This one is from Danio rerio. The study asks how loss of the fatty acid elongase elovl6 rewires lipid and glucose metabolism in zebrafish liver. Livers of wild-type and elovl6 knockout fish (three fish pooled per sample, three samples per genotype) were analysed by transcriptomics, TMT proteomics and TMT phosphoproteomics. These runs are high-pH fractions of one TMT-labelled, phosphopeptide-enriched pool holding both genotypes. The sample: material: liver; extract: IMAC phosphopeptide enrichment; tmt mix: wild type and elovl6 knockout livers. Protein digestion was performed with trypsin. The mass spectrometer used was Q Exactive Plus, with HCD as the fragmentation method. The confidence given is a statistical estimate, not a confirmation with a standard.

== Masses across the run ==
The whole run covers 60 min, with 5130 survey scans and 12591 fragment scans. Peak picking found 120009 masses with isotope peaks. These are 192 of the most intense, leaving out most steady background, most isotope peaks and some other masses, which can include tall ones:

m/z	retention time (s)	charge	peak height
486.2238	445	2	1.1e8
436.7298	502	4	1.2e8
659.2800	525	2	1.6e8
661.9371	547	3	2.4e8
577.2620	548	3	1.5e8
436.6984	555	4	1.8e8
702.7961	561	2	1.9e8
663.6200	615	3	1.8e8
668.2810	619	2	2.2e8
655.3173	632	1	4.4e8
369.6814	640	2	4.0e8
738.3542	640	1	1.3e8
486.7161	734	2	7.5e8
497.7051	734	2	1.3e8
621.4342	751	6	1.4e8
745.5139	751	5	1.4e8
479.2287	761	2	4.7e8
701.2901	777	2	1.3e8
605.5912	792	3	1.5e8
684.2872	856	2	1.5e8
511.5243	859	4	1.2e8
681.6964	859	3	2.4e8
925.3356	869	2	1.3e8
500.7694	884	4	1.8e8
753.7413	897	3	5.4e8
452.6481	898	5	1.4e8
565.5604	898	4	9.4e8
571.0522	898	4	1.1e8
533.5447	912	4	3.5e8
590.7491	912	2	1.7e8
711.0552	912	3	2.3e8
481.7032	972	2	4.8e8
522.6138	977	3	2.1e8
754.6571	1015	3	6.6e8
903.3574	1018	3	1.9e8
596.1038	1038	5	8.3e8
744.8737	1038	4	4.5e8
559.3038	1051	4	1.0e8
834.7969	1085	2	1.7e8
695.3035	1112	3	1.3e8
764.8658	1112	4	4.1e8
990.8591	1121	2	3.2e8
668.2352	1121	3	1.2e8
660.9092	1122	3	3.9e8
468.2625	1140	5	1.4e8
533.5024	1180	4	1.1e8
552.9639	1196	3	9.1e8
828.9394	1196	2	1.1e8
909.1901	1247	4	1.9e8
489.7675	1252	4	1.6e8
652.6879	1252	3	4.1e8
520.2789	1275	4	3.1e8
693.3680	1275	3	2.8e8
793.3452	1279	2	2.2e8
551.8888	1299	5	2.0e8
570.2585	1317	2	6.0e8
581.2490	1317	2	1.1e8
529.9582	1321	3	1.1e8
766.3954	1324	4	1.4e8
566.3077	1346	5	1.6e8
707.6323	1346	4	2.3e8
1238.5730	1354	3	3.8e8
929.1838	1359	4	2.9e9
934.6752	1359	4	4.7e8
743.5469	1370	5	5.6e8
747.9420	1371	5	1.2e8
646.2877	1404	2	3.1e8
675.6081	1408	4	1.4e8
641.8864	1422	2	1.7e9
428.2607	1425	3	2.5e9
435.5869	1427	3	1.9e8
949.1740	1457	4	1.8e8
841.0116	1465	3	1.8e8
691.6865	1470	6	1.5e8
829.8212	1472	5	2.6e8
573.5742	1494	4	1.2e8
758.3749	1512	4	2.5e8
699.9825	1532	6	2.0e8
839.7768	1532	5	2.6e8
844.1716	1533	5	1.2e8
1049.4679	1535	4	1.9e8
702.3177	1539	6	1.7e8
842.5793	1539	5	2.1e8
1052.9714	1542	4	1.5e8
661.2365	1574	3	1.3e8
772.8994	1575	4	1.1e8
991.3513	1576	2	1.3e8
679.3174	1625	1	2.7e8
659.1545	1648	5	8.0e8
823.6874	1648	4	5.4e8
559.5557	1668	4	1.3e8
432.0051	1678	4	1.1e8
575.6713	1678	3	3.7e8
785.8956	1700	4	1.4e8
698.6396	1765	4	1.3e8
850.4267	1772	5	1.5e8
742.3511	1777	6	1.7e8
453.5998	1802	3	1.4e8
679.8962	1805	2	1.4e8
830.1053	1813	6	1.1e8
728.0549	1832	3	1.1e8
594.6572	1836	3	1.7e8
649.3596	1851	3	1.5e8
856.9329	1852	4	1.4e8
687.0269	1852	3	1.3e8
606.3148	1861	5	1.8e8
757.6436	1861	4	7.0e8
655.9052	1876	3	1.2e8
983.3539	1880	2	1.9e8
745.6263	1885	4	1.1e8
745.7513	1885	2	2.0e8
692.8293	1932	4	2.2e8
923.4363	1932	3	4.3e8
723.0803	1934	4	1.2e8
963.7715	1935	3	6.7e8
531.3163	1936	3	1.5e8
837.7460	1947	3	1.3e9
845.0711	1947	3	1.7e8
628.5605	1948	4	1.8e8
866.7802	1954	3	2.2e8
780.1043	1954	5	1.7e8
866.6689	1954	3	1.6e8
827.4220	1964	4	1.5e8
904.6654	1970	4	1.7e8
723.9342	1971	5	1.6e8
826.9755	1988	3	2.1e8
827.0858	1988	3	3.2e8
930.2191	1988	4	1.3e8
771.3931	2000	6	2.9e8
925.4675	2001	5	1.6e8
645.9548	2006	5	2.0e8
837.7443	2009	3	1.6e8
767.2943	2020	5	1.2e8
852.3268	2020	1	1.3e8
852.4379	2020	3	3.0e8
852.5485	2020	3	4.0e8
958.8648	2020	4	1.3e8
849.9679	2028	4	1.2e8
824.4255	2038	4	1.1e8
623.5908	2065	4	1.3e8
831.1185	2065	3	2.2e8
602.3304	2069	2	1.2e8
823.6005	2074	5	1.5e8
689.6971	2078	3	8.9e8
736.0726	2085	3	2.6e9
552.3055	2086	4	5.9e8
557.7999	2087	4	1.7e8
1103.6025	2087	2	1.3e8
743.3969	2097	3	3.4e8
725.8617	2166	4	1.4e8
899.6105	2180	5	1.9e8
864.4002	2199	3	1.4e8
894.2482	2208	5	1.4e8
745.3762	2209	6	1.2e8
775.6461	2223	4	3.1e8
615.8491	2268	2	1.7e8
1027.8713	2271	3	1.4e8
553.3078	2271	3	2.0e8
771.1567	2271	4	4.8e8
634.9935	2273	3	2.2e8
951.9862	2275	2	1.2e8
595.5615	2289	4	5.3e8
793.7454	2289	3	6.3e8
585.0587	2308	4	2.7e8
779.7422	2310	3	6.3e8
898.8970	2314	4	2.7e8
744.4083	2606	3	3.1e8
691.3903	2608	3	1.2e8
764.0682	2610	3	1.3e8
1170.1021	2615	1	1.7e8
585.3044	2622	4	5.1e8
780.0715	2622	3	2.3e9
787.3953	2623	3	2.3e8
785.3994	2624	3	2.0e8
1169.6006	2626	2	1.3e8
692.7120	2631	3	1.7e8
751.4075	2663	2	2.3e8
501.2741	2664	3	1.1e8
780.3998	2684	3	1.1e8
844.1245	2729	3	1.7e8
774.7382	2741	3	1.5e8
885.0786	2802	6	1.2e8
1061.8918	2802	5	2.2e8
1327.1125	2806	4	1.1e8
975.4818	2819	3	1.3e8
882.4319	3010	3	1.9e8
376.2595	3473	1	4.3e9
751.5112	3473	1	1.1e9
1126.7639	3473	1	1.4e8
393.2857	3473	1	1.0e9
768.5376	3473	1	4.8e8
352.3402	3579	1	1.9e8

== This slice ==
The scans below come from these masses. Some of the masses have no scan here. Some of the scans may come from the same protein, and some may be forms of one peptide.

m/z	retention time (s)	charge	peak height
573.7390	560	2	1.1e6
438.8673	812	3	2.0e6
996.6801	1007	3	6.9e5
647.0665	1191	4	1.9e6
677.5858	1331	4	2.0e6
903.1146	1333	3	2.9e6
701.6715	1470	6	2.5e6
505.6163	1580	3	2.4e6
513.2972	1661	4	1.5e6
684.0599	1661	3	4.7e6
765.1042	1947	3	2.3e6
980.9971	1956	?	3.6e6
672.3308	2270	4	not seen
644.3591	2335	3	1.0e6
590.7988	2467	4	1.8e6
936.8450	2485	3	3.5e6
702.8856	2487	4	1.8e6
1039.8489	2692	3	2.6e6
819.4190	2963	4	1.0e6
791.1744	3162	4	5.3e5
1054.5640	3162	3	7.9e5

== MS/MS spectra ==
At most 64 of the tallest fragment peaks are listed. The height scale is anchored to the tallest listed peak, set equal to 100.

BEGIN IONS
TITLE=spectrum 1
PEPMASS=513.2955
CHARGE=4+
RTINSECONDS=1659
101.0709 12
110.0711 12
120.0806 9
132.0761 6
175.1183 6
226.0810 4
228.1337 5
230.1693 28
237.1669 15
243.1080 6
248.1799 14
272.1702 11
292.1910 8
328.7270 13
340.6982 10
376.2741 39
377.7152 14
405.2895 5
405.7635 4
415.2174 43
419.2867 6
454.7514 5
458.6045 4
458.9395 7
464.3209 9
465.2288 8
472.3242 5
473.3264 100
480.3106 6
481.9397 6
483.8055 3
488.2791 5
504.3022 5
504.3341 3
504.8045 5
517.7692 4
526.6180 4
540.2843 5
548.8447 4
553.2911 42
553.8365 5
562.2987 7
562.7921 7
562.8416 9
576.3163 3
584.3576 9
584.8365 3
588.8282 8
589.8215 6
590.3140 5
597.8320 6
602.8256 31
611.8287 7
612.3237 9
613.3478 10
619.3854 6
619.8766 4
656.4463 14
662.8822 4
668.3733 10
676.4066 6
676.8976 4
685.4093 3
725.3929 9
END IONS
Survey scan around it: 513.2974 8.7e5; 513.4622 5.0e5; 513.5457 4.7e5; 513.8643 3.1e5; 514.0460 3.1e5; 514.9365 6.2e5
Peaks accounted for: 376.27 -> y1, 473.33 -> y2, 237.17 -> y2^2, 377.72 -> b2^2, 454.75 -> b4^2, 562.30 -> b6^2, 611.83 -> b7^2, 668.37 -> b8^2, 725.39 -> b9^2, 584.36 -> y3-17, 656.45 -> b2-98, 328.73 -> b2-98^2, 405.76 -> b4-98^2, 553.29 -> b6-18^2, 562.84 -> b7-98^2, 602.83 -> b7-18^2, 619.39 -> b8-98^2, 676.41 -> b9-98^2, 228.13 -> int. LN, 243.11 -> int. NQ, 101.07 -> imm. Q, 230.17 -> tag ion
Assignment: [+229.1629]-K[+229.1629]S[+79.9663]PGNTVLNQPK[+229.1629]
Confidence: almost certain, 99%
Also possible: none
Protein: SAFB-like transcription modulator (sltm, F1Q6F9)

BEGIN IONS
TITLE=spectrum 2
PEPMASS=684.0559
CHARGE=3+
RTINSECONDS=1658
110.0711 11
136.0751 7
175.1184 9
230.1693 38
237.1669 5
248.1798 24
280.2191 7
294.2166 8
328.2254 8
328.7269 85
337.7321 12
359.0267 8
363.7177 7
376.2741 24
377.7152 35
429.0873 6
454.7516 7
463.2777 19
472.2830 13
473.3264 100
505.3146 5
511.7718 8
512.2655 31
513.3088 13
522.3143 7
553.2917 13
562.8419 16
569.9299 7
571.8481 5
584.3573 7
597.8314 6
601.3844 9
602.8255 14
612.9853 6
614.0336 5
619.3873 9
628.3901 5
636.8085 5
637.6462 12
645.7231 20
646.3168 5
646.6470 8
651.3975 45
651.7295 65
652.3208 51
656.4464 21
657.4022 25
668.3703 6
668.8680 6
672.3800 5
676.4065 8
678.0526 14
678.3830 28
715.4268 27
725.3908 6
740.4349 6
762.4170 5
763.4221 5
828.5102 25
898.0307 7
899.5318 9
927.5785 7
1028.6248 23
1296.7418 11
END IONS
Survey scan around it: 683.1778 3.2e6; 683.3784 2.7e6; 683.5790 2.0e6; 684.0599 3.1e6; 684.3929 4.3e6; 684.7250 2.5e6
The same neutral mass as scan 1, in a different charge state and at about the same time. The peaks in common include scan 1's b2^2, b4^2, b8^2, b9^2, y1, y2 and y2^2.
Peaks accounted for: 376.27 -> y1, 473.33 -> y2, 237.17 -> y2^2, 601.38 -> y3, 715.43 -> y4, 828.51 -> y5, 927.58 -> y6, 1028.62 -> y7, 1296.74 -> y10, 294.22 -> b1^2, 377.72 -> b2^2, 454.75 -> b4^2, 511.77 -> b5^2, 668.37 -> b8^2, 725.39 -> b9^2, 584.36 -> y3-17, 656.45 -> b2-98, 328.73 -> b2-98^2, 513.31 -> b6-98^2, 553.29 -> b6-18^2, 562.84 -> b7-98^2, 602.83 -> b7-18^2, 619.39 -> b8-98^2, 676.41 -> b9-98^2, 740.43 -> b10-98^2, 651.40 -> precursor-98^3, 678.05 -> precursor-18^3, 678.38 -> precursor-17^3, 230.17 -> tag ion, 651.73 -> precursor-98^3 13C, 668.87 -> b8^2 13C
Assignment: [+229.1629]-K[+229.1629]S[+79.9663]PGNTVLNQPK[+229.1629]
Confidence: highly likely, 90%
Also possible: none
Protein: SAFB-like transcription modulator (sltm, F1Q6F9)

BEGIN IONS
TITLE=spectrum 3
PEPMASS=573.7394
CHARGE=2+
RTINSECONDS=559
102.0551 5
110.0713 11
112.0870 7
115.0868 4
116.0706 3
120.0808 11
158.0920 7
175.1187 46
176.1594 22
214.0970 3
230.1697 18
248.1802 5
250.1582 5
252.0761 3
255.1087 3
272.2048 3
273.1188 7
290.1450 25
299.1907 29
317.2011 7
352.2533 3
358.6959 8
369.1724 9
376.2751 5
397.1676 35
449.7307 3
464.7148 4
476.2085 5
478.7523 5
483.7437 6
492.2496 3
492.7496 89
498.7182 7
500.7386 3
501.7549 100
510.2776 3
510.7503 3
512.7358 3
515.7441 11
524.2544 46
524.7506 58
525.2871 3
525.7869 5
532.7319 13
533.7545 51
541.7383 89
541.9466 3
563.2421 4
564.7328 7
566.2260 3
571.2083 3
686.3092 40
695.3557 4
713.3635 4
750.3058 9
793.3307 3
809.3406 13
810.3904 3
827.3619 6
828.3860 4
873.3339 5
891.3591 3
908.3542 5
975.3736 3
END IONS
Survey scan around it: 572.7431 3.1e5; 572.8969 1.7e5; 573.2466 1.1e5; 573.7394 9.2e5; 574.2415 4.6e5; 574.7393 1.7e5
Peaks accounted for: 175.12 -> y1, 290.15 -> y2, 566.23 -> y4, 750.31 -> y6, 397.17 -> b1, 158.09 -> y1-17, 273.12 -> y2-17, 686.31 -> y6-64, 476.21 -> b2-18, 563.24 -> b3-18, 793.33 -> b5-64, 908.35 -> b6-64, 369.17 -> a1, 524.75 -> precursor-98^2, 541.74 -> precursor-64^2, 564.73 -> precursor-18^2, 102.06 -> imm. E, 112.09 -> imm. R-17, 230.17 -> tag ion
Assignment: [+229.1629]-S[+79.9663]PSM[+15.9949]EDR
Confidence: almost certain, 99%
Also possible: none
Protein: Sal-like protein 1 (sall1a, F1QI36)

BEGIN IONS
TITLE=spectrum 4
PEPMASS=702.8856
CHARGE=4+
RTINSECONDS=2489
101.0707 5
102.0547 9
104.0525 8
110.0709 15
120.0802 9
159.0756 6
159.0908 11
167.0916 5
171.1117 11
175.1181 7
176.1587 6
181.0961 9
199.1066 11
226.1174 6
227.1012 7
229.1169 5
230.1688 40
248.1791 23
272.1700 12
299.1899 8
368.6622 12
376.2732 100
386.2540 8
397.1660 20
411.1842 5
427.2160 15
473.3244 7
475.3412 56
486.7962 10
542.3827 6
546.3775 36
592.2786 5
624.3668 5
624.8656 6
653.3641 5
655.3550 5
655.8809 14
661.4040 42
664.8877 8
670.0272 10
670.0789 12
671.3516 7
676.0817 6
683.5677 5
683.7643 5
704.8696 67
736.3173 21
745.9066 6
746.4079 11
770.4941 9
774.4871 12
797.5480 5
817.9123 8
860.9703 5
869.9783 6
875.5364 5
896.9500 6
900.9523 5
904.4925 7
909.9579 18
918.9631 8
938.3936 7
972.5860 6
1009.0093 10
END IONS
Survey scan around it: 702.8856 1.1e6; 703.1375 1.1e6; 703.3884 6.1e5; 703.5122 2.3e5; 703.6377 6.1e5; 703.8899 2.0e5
Peaks accounted for: 376.27 -> y1, 475.34 -> y2, 546.38 -> y3, 661.40 -> y4, 774.49 -> y5, 875.54 -> y6, 972.59 -> y7, 486.80 -> y7^2, 397.17 -> b1, 736.32 -> b4, 938.39 -> b6, 704.87 -> b8^2, 817.91 -> b10^2, 918.96 -> b12^2, 655.88 -> b8-98^2, 869.98 -> b12-98^2, 909.96 -> b12-18^2, 1009.01 -> b14-18^2, 171.11 -> int. AV, 181.10 -> int. TP-18, 199.11 -> int. TP, 227.10 -> int. PE, 229.12 -> int. LD, 427.22 -> int. PTLD, 542.38 -> int. AIK[+229.1629], 101.07 -> imm. Q, 102.05 -> imm. E, 104.05 -> imm. M, 230.17 -> tag ion
Assignment: [+229.1629]-S[+79.9663]PNQMAIK[+229.1629]PETTPTLDAVK[+229.1629]
Confidence: almost certain, 99%
Also possible: none
Protein: Arginine/serine-rich protein PNISR isoform X1 (pnisr, A0AC58HGZ0)

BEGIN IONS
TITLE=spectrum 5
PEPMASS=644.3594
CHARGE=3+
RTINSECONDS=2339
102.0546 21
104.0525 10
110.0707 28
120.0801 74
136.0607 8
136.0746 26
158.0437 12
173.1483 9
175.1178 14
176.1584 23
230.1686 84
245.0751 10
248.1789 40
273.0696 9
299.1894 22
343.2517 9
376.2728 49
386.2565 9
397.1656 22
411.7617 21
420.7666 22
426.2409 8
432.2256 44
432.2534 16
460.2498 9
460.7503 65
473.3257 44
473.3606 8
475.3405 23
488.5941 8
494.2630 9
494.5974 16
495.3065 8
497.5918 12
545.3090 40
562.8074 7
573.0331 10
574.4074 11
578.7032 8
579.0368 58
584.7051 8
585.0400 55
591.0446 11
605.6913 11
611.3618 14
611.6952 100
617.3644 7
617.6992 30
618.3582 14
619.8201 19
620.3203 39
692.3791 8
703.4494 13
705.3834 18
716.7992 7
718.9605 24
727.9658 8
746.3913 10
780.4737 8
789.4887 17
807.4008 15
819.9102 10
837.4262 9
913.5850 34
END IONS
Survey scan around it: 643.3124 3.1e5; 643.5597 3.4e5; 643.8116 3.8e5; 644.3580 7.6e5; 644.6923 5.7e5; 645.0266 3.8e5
Peaks accounted for: 376.27 -> y1, 475.34 -> y2, 574.41 -> y3, 703.45 -> y4, 913.59 -> y6, 397.17 -> b1, 426.24 -> b3^2, 718.96 -> y9-98^2, 460.75 -> b4-98^2, 611.70 -> precursor-98^3, 102.05 -> imm. E, 230.17 -> tag ion
Assignment: [+229.1629]-S[+79.9663]PK[+229.1629]S[+79.9663]PLEVVK[+229.1629]
Confidence: almost certain, 99%
Also possible: none
Protein: Zinc finger protein 592 isoform X1 (znf592, A0A8M2B5T2)

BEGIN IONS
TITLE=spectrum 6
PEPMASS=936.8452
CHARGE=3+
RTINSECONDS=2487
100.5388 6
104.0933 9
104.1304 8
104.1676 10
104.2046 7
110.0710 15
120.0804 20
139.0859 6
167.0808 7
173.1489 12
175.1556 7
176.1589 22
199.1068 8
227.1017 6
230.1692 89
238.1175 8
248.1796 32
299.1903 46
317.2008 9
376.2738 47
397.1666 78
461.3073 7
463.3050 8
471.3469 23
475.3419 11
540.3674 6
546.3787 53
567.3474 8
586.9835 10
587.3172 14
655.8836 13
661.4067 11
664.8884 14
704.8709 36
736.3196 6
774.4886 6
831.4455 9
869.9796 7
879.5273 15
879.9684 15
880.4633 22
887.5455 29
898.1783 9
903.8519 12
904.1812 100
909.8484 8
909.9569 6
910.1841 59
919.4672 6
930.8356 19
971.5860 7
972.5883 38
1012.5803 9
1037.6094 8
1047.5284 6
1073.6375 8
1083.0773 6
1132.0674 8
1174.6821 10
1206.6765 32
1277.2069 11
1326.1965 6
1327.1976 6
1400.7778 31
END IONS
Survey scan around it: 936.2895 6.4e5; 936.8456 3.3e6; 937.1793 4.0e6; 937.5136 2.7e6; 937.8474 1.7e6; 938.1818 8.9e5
The same neutral mass as scan 4, in a different charge state and at about the same time. Recurring here: scan 4's b4, b8^2, y1, y2, y3, y4, y5 and y7.
Peaks accounted for: 376.27 -> y1, 475.34 -> y2, 546.38 -> y3, 661.41 -> y4, 774.49 -> y5, 972.59 -> y7, 1073.64 -> y8, 1174.68 -> y9, 1400.78 -> y11, 879.53 -> y12^2, 971.59 -> y14^2, 1206.68 -> y18^2, 397.17 -> b1, 736.32 -> b4, 704.87 -> b8^2, 1132.07 -> b16^2, 655.88 -> b8-98^2, 869.98 -> b12-98^2, 909.96 -> b12-18^2, 1083.08 -> b16-98^2, 904.18 -> precursor-98^3, 930.84 -> precursor-18^3, 199.11 -> int. TP, 227.10 -> int. PE, 471.35 -> int. IK[+229.1629], 230.17 -> tag ion
Assignment: [+229.1629]-S[+79.9663]PNQMAIK[+229.1629]PETTPTLDAVK[+229.1629]
Confidence: almost certain, 99%
Also possible: none
Protein: Arginine/serine-rich protein PNISR isoform X1 (pnisr, A0AC58HGZ0)

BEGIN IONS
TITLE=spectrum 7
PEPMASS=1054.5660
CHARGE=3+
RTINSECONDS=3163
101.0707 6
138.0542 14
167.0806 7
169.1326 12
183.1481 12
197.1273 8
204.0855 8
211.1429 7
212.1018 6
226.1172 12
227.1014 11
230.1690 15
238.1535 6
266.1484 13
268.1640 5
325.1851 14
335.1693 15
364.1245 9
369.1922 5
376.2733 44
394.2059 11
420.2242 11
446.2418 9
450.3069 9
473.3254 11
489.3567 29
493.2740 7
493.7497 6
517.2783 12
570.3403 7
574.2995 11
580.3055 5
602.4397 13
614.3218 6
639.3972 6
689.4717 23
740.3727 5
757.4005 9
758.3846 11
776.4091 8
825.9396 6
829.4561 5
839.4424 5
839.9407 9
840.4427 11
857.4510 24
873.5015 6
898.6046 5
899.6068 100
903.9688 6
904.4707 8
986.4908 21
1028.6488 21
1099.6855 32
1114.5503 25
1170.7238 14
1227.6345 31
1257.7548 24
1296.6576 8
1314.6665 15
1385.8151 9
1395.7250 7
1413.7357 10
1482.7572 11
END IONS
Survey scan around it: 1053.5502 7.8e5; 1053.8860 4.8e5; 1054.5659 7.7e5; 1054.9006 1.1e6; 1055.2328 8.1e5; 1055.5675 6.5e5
Peaks accounted for: 376.27 -> y1, 489.36 -> y2, 602.44 -> y3, 689.47 -> y4, 899.61 -> y6, 450.31 -> y6^2, 1028.65 -> y7, 1099.69 -> y8, 1170.72 -> y9, 1257.75 -> y10, 1385.82 -> y11, 446.24 -> b2, 517.28 -> b3, 574.30 -> b4, 758.38 -> b6, 857.45 -> b7, 986.49 -> b8, 1114.55 -> b9, 1227.63 -> b10, 1314.67 -> b11, 1413.74 -> b12, 740.37 -> b6-18, 839.44 -> b7-18, 1296.66 -> b11-18, 1395.73 -> b12-18, 1482.76 -> b13-98, 829.46 -> a7, 169.13 -> int. PV-28, 183.15 -> int. PL-28, 197.13 -> int. PV, 211.14 -> int. PL, 226.12 -> int. AGP, 227.10 -> int. EP, 325.19 -> int. PVQ, 364.12 -> int. VS[+79.9663]P, 101.07 -> imm. Q, 230.17 -> tag ion
Assignment: [+229.1629]-SEAGPSVEQLSVS[+79.9663]PVQSAAEPLSLLK[+229.1629]
Confidence: almost certain, 99%
Also possible: none
Protein: ADP-ribosylation factor GTPase-activating protein 3 (arfgap3, Q6TNW0)

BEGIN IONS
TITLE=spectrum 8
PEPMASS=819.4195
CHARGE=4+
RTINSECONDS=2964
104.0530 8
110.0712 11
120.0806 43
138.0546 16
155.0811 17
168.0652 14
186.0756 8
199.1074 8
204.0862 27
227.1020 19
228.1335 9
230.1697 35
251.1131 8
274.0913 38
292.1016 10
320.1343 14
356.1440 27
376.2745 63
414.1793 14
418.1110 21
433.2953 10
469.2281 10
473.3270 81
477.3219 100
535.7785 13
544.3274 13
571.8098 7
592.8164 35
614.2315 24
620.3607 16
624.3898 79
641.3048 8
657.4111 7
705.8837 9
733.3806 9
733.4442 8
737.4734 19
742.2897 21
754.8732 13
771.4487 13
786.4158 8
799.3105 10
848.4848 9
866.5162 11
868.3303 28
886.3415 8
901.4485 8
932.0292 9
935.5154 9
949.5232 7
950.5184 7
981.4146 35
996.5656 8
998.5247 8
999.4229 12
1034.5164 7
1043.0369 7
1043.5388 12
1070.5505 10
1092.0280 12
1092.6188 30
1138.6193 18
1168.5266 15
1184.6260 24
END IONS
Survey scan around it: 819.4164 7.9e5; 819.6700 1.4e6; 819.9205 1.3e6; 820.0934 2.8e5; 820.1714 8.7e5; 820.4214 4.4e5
Peaks accounted for: 376.27 -> y1, 477.32 -> y2, 624.39 -> y3, 737.47 -> y4, 866.52 -> y5, 1092.62 -> y7, 932.03 -> y12^2, 1138.62 -> y16^2, 251.11 -> b2, 418.11 -> b3, 614.23 -> b5, 742.29 -> b6, 799.31 -> b7, 886.34 -> b8, 999.42 -> b9, 1034.52 -> b17^2, 1092.03 -> b18^2, 320.13 -> b3-98, 868.33 -> b8-18, 901.45 -> b9-98, 981.41 -> b9-18, 1043.04 -> b18-98^2, 155.08 -> int. PG, 199.11 -> int. PE-28, 227.10 -> int. PE, 228.13 -> int. VQ, 356.14 -> int. PEE, 414.18 -> int. PGMQ, 469.23 -> int. PEEL, 544.33 -> int. K[+229.1629]AD, 641.30 -> int. PGMQNL, 657.41 -> int. LK[+229.1629]AD, 104.05 -> imm. M, 110.07 -> imm. H, 120.08 -> imm. F, 230.17 -> tag ion, 1043.54 -> b18-98^2 13C
Assignment: [+42.0106]-AHS[+79.9663]PVQGSLPGMQNLK[+229.1629]ADPEELFTK[+229.1629]
Confidence: almost certain, 99%
Also possible: none
Protein: Serine/threonine-protein kinase 24 (stk24b, A0A0R4IN78)

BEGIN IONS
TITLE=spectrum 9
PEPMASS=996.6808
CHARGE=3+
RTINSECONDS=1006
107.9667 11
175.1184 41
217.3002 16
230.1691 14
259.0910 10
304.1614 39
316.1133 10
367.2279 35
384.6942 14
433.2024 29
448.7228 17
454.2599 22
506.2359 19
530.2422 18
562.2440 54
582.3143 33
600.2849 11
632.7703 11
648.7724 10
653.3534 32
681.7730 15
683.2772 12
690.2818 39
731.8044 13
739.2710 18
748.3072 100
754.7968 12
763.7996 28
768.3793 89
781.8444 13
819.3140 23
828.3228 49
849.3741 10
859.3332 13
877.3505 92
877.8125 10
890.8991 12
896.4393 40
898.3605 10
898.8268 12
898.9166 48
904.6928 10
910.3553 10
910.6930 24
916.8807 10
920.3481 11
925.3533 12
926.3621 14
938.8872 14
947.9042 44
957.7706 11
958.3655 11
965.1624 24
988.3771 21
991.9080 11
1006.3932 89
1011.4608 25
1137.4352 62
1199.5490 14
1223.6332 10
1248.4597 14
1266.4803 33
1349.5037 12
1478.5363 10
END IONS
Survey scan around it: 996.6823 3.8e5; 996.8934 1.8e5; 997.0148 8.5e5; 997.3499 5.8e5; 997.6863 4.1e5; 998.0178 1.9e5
Peaks accounted for: 175.12 -> y1, 304.16 -> y2, 433.20 -> y3, 562.24 -> y4, 748.31 -> y6, 877.35 -> y7, 1006.39 -> y8, 1137.44 -> y9, 1266.48 -> y10, 367.23 -> b1, 454.26 -> b2, 582.31 -> b3, 653.35 -> b4, 768.38 -> b5, 384.69 -> b5^2, 896.44 -> b6, 448.72 -> b6^2, 1011.46 -> b7, 506.24 -> b7^2, 859.33 -> y7-18, 988.38 -> y8-18, 1248.46 -> y10-18, 1349.50 -> y11-64, 739.27 -> b11-98^2, 259.09 -> int. EE, 316.11 -> int. EEG, 230.17 -> tag ion
Assignment: [+229.1629]-HSQADQDS[+79.9663]DS[+79.9663]DM[+15.9949]EMEEGEEEER
Confidence: almost certain, 99%
Also possible: none
Protein: F-box only protein 31 isoform X1 (fbxo31, A0AC58IYD6)

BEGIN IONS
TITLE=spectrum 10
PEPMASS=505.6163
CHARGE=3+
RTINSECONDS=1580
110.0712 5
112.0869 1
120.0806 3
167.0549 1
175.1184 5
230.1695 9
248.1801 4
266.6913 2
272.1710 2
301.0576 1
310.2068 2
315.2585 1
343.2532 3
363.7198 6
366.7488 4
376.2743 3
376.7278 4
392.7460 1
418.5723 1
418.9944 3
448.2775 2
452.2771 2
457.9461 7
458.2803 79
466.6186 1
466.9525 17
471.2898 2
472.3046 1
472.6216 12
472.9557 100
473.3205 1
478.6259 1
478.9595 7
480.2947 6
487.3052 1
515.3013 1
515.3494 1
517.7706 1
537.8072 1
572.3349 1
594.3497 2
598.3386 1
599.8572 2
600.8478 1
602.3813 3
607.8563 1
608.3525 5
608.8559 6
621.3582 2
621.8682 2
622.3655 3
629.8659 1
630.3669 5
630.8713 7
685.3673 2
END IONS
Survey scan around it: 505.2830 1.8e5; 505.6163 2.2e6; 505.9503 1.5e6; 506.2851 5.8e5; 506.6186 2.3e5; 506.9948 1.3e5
Peaks accounted for: 175.12 -> y1, 266.69 -> y2^2, 310.21 -> y3^2, 366.75 -> y4^2, 343.25 -> b1, 458.28 -> b2, 515.30 -> b3, 515.35 -> y2-17, 602.38 -> y3-17, 480.29 -> y7-98^2, 537.81 -> y8-98^2, 598.34 -> b4-18, 685.37 -> b5-98, 315.26 -> a1, 487.31 -> a3, 472.96 -> precursor-98^3, 112.09 -> imm. R-17, 230.17 -> tag ion
Assignment: [+229.1629]-LDGTS[+79.9663]LSK[+229.1629]R
Confidence: about even, 55%
Also possible: [+229.1629]-LDGT[+79.9663]SLSK[+229.1629]R (about even, 45%)
These differ only in where the modification sits.
Protein: Roundabout homolog 2 isoform X7 (robo2, A0AC58HBH1)

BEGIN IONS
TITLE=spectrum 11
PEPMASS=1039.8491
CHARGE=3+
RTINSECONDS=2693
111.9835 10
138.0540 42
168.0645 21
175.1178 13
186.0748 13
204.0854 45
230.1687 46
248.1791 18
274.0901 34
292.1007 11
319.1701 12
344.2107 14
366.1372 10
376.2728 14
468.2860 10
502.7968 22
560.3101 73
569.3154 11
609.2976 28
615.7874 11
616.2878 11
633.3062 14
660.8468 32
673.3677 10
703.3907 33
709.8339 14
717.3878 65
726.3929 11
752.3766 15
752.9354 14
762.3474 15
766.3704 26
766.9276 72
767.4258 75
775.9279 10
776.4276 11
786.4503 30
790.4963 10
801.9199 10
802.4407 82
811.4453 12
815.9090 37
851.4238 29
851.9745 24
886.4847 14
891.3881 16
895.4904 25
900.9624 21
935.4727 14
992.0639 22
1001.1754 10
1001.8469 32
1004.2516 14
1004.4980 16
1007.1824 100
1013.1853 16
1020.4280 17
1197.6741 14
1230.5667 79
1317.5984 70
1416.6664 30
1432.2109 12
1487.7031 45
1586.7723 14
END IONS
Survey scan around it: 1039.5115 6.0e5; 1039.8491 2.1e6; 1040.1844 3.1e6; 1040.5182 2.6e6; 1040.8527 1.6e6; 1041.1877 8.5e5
Peaks accounted for: 175.12 -> y1, 319.17 -> y3, 633.31 -> y5, 762.35 -> y6, 891.39 -> y7, 1020.43 -> y8, 1230.57 -> y10, 615.79 -> y10^2, 1317.60 -> y11, 1416.67 -> y12, 1487.70 -> y13, 1586.77 -> y14, 344.21 -> b1, 468.29 -> b4^2, 609.30 -> b6^2, 709.83 -> b8^2, 766.37 -> b9^2, 815.91 -> b10^2, 851.42 -> b11^2, 900.96 -> b12^2, 502.80 -> b5-98^2, 660.85 -> b8-98^2, 717.39 -> b9-98^2, 766.93 -> b10-98^2, 802.44 -> b11-98^2, 851.97 -> b12-98^2, 895.49 -> b13-98^2, 935.47 -> b13-18^2, 1007.18 -> precursor-98^3, 230.17 -> tag ion, 616.29 -> y10^2 13C, 767.43 -> b10-98^2 13C
Assignment: [+229.1629]-NFSK[+229.1629]S[+79.9663]DSNLVAVSPIEEEQWGSR
Confidence: highly likely, 90%
Also possible: [+229.1629]-NFS[+79.9663]K[+229.1629]SDSNLVAVSPIEEEQWGSR (less likely, 10%)
These differ only in where the modification sits.
Protein: Ankyrin repeat and sterile alpha motif domain-containing protein 1B (anks1b, A5PMU4)

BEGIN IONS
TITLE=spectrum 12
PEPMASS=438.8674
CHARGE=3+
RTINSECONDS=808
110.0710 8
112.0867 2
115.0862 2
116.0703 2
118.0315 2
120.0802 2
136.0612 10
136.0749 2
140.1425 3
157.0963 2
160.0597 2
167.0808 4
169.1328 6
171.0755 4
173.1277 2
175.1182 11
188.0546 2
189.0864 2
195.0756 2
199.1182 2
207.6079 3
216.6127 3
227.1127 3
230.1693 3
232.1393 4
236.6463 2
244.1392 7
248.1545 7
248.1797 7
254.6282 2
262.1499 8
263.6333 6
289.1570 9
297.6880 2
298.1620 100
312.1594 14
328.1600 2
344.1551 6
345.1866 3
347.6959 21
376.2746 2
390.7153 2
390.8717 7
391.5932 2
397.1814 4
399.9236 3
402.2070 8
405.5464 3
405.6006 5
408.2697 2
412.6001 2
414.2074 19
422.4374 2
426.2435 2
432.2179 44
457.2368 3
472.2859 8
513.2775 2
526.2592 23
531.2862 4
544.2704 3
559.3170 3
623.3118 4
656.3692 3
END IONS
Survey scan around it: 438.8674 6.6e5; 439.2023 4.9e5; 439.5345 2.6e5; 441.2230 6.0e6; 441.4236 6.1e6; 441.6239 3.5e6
Peaks accounted for: none
Assignment: unknown

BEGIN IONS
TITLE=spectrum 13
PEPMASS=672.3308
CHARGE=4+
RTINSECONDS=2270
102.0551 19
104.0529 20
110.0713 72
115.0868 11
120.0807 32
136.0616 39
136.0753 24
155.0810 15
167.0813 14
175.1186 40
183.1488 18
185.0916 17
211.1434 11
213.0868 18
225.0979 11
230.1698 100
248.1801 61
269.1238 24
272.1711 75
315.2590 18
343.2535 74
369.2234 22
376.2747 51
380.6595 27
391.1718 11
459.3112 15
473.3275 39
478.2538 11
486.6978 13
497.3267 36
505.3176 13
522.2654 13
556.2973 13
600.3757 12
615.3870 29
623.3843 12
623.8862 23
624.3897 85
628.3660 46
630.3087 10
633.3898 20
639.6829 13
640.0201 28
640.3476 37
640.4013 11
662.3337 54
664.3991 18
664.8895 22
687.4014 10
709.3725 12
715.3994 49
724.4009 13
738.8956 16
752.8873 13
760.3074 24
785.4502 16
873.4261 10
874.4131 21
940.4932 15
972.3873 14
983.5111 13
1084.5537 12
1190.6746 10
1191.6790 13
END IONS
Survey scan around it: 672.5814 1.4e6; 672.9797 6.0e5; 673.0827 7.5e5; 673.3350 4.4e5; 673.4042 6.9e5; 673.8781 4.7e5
Peaks accounted for: 175.12 -> y1, 272.17 -> y2, 760.31 -> y6, 380.66 -> y6^2, 972.39 -> y8, 486.70 -> y8^2, 343.25 -> b1, 497.33 -> b3, 628.37 -> b4, 715.40 -> b5, 983.51 -> b8, 709.37 -> b12^2, 752.89 -> b13^2, 478.25 -> y4-98, 662.33 -> y6-98, 874.41 -> y8-98, 1084.55 -> y10-98, 315.26 -> a1, 600.38 -> a4, 687.40 -> a5, 269.12 -> int. PGN, 522.27 -> int. PSLHS, 104.05 -> imm. M, 110.07 -> imm. H, 230.17 -> tag ion
Assignment: [+229.1629]-IPGMSPGNPSLHSPIPDPSHS[+79.9663]PR
Confidence: highly likely, 95%
Also possible: none
Protein: Mediator of RNA polymerase II transcription subunit 14 (med14, A0A8M1PFL7)

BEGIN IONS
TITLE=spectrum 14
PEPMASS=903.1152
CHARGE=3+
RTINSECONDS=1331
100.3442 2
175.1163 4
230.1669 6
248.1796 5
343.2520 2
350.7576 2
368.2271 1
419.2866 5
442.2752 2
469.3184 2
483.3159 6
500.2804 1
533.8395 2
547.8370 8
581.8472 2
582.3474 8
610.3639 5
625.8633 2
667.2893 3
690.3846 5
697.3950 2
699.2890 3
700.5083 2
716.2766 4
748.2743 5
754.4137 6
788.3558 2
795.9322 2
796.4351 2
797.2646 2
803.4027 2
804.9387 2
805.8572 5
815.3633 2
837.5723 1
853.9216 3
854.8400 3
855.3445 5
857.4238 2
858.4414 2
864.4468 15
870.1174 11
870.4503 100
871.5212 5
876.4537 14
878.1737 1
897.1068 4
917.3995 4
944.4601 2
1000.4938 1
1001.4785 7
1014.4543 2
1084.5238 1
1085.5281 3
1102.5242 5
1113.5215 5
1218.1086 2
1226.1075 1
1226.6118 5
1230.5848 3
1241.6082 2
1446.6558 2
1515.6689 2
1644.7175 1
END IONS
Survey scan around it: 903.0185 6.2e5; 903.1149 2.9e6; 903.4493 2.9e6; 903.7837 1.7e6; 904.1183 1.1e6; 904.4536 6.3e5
Peaks accounted for: 175.12 -> y1, 442.28 -> y4, 610.36 -> y6, 697.40 -> y7, 857.42 -> y8, 944.46 -> y9, 1001.48 -> y10, 1102.52 -> y11, 1230.58 -> y12, 1446.66 -> y14, 343.25 -> b1, 700.51 -> b2, 350.76 -> b2^2, 837.57 -> b3, 419.29 -> b3^2, 483.32 -> b4^2, 547.84 -> b5^2, 803.40 -> b9^2, 853.92 -> b10^2, 368.23 -> y3-17, 1084.52 -> y11-18, 1515.67 -> y15-98, 1644.72 -> y16-98, 582.35 -> b6-98^2, 625.86 -> b7-98^2, 690.38 -> b8-98^2, 754.41 -> b9-98^2, 804.94 -> b10-98^2, 1000.49 -> b14-98^2, 1218.11 -> b19-98^2, 870.45 -> precursor-98^3, 897.11 -> precursor-18^3, 230.17 -> tag ion
Assignment: [+229.1629]-LK[+229.1629]HQES[+79.9663]SEQTGSC[+57.0215]SPAGPIR
Confidence: almost certain, 98%
Also possible: none
Protein: Period circadian protein homolog 1b isoform X1 (per1b, A0AC58FYL0)

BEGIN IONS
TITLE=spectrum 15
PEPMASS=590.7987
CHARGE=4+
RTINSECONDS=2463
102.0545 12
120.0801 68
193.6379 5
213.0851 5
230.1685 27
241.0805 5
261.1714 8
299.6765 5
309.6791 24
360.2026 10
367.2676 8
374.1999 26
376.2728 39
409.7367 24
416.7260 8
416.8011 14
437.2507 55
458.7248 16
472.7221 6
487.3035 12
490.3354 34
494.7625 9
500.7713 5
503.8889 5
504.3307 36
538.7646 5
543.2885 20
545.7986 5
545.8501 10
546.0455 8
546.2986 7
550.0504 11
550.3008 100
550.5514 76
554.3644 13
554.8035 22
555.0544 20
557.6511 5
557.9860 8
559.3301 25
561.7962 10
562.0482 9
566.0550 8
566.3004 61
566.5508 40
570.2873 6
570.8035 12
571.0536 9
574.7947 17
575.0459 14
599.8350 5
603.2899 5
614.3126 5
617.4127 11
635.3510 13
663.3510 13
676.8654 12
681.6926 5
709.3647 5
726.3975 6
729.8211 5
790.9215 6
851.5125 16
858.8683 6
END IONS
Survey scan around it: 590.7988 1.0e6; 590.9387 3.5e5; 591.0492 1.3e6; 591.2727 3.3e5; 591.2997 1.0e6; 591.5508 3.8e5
Peaks accounted for: none
Assignment: unidentified

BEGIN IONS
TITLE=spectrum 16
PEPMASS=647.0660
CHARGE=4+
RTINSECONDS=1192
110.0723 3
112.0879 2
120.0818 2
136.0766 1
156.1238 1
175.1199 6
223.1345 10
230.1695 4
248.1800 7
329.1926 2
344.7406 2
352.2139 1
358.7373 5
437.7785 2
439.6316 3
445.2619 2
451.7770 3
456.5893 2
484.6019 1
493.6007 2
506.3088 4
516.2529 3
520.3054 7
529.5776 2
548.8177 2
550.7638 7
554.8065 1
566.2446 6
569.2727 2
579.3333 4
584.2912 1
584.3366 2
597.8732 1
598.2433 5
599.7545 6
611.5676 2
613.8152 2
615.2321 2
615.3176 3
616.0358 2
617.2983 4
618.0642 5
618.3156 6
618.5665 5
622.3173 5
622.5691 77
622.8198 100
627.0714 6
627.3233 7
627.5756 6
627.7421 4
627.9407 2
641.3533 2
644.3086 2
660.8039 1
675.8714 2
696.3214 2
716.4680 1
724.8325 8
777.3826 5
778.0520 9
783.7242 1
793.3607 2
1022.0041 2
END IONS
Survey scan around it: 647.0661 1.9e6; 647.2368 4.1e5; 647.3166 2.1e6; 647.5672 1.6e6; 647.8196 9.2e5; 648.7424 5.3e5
Peaks accounted for: 175.12 -> y1, 445.26 -> y3, 223.13 -> y3^2, 569.27 -> y10^2, 716.47 -> b2, 358.74 -> b2^2, 451.78 -> b3^2, 520.31 -> b4^2, 548.82 -> b5^2, 584.34 -> b6^2, 641.35 -> b8^2, 644.31 -> y5-17, 660.80 -> y13-98^2, 696.32 -> y14-98^2, 724.83 -> y15-98^2, 793.36 -> y16-98^2, 675.87 -> b9-98^2, 1022.00 -> b16-98^2, 622.57 -> precursor-98^4, 110.07 -> imm. H, 112.09 -> imm. R-17, 120.08 -> imm. F, 230.17 -> tag ion, 622.82 -> precursor-98^4 13C
Assignment: [+229.1629]-K[+229.1629]EWHGAGGS[+79.9663]QSGGFTDNRR
Confidence: highly likely, 90%
Also possible: [+229.1629]-K[+229.1629]EWHGAGGSQS[+79.9663]GGFTDNRR (less likely, 5%)
These differ only in where the modification sits.
Protein: SAFB-like transcription modulator (sltm, F1Q6F9)

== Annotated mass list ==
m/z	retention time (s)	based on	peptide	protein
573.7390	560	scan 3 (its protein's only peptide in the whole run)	[+229.1629]-S[+79.9663]PSM[+15.9949]EDR	sall1a (rests on one peptide)
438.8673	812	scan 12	unknown	-
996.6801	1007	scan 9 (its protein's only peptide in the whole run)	[+229.1629]-HSQADQDS[+79.9663]DS[+79.9663]DM[+15.9949]EMEEGEEEER	fbxo31 (rests on one peptide)
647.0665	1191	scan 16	[+229.1629]-K[+229.1629]EWHGAGGS[+79.9663]QSGGFTDNRR (site uncertain)	sltm
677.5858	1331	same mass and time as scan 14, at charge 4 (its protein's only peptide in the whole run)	[+229.1629]-LK[+229.1629]HQES[+79.9663]SEQTGSC[+57.0215]SPAGPIR	per1b (rests on one peptide)
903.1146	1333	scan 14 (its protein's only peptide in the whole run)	[+229.1629]-LK[+229.1629]HQES[+79.9663]SEQTGSC[+57.0215]SPAGPIR	per1b (rests on one peptide)
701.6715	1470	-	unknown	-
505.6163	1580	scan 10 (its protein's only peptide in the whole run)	[+229.1629]-LDGTS[+79.9663]LSK[+229.1629]R (site uncertain)	robo2 (rests on one peptide)
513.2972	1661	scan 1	[+229.1629]-K[+229.1629]S[+79.9663]PGNTVLNQPK[+229.1629]	sltm
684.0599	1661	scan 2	[+229.1629]-K[+229.1629]S[+79.9663]PGNTVLNQPK[+229.1629]	sltm
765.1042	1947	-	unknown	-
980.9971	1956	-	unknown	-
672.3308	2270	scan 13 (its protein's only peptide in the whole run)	[+229.1629]-IPGMSPGNPSLHSPIPDPSHS[+79.9663]PR	med14 (rests on one peptide)
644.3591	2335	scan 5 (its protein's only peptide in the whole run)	[+229.1629]-S[+79.9663]PK[+229.1629]S[+79.9663]PLEVVK[+229.1629]	znf592 (rests on one peptide)
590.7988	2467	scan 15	unknown	-
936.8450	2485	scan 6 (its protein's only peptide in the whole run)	[+229.1629]-S[+79.9663]PNQMAIK[+229.1629]PETTPTLDAVK[+229.1629]	pnisr (rests on one peptide)
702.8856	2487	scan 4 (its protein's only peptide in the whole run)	[+229.1629]-S[+79.9663]PNQMAIK[+229.1629]PETTPTLDAVK[+229.1629]	pnisr (rests on one peptide)
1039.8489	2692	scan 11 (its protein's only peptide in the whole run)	[+229.1629]-NFSK[+229.1629]S[+79.9663]DSNLVAVSPIEEEQWGSR (site uncertain)	anks1b (rests on one peptide)
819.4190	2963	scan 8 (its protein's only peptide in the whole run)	[+42.0106]-AHS[+79.9663]PVQGSLPGMQNLK[+229.1629]ADPEELFTK[+229.1629]	stk24b (rests on one peptide)
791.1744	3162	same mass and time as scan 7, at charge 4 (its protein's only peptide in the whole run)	[+229.1629]-SEAGPSVEQLSVS[+79.9663]PVQSAAEPLSLLK[+229.1629]	arfgap3 (rests on one peptide)
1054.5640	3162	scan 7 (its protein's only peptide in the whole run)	[+229.1629]-SEAGPSVEQLSVS[+79.9663]PVQSAAEPLSLLK[+229.1629]	arfgap3 (rests on one peptide)

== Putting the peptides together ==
- Scans 1, 2 and 16: 2 peptides of SAFB-like transcription modulator (sltm, F1Q6F9). These scans cover residues 489-500 and 920-938 of its 983 residues.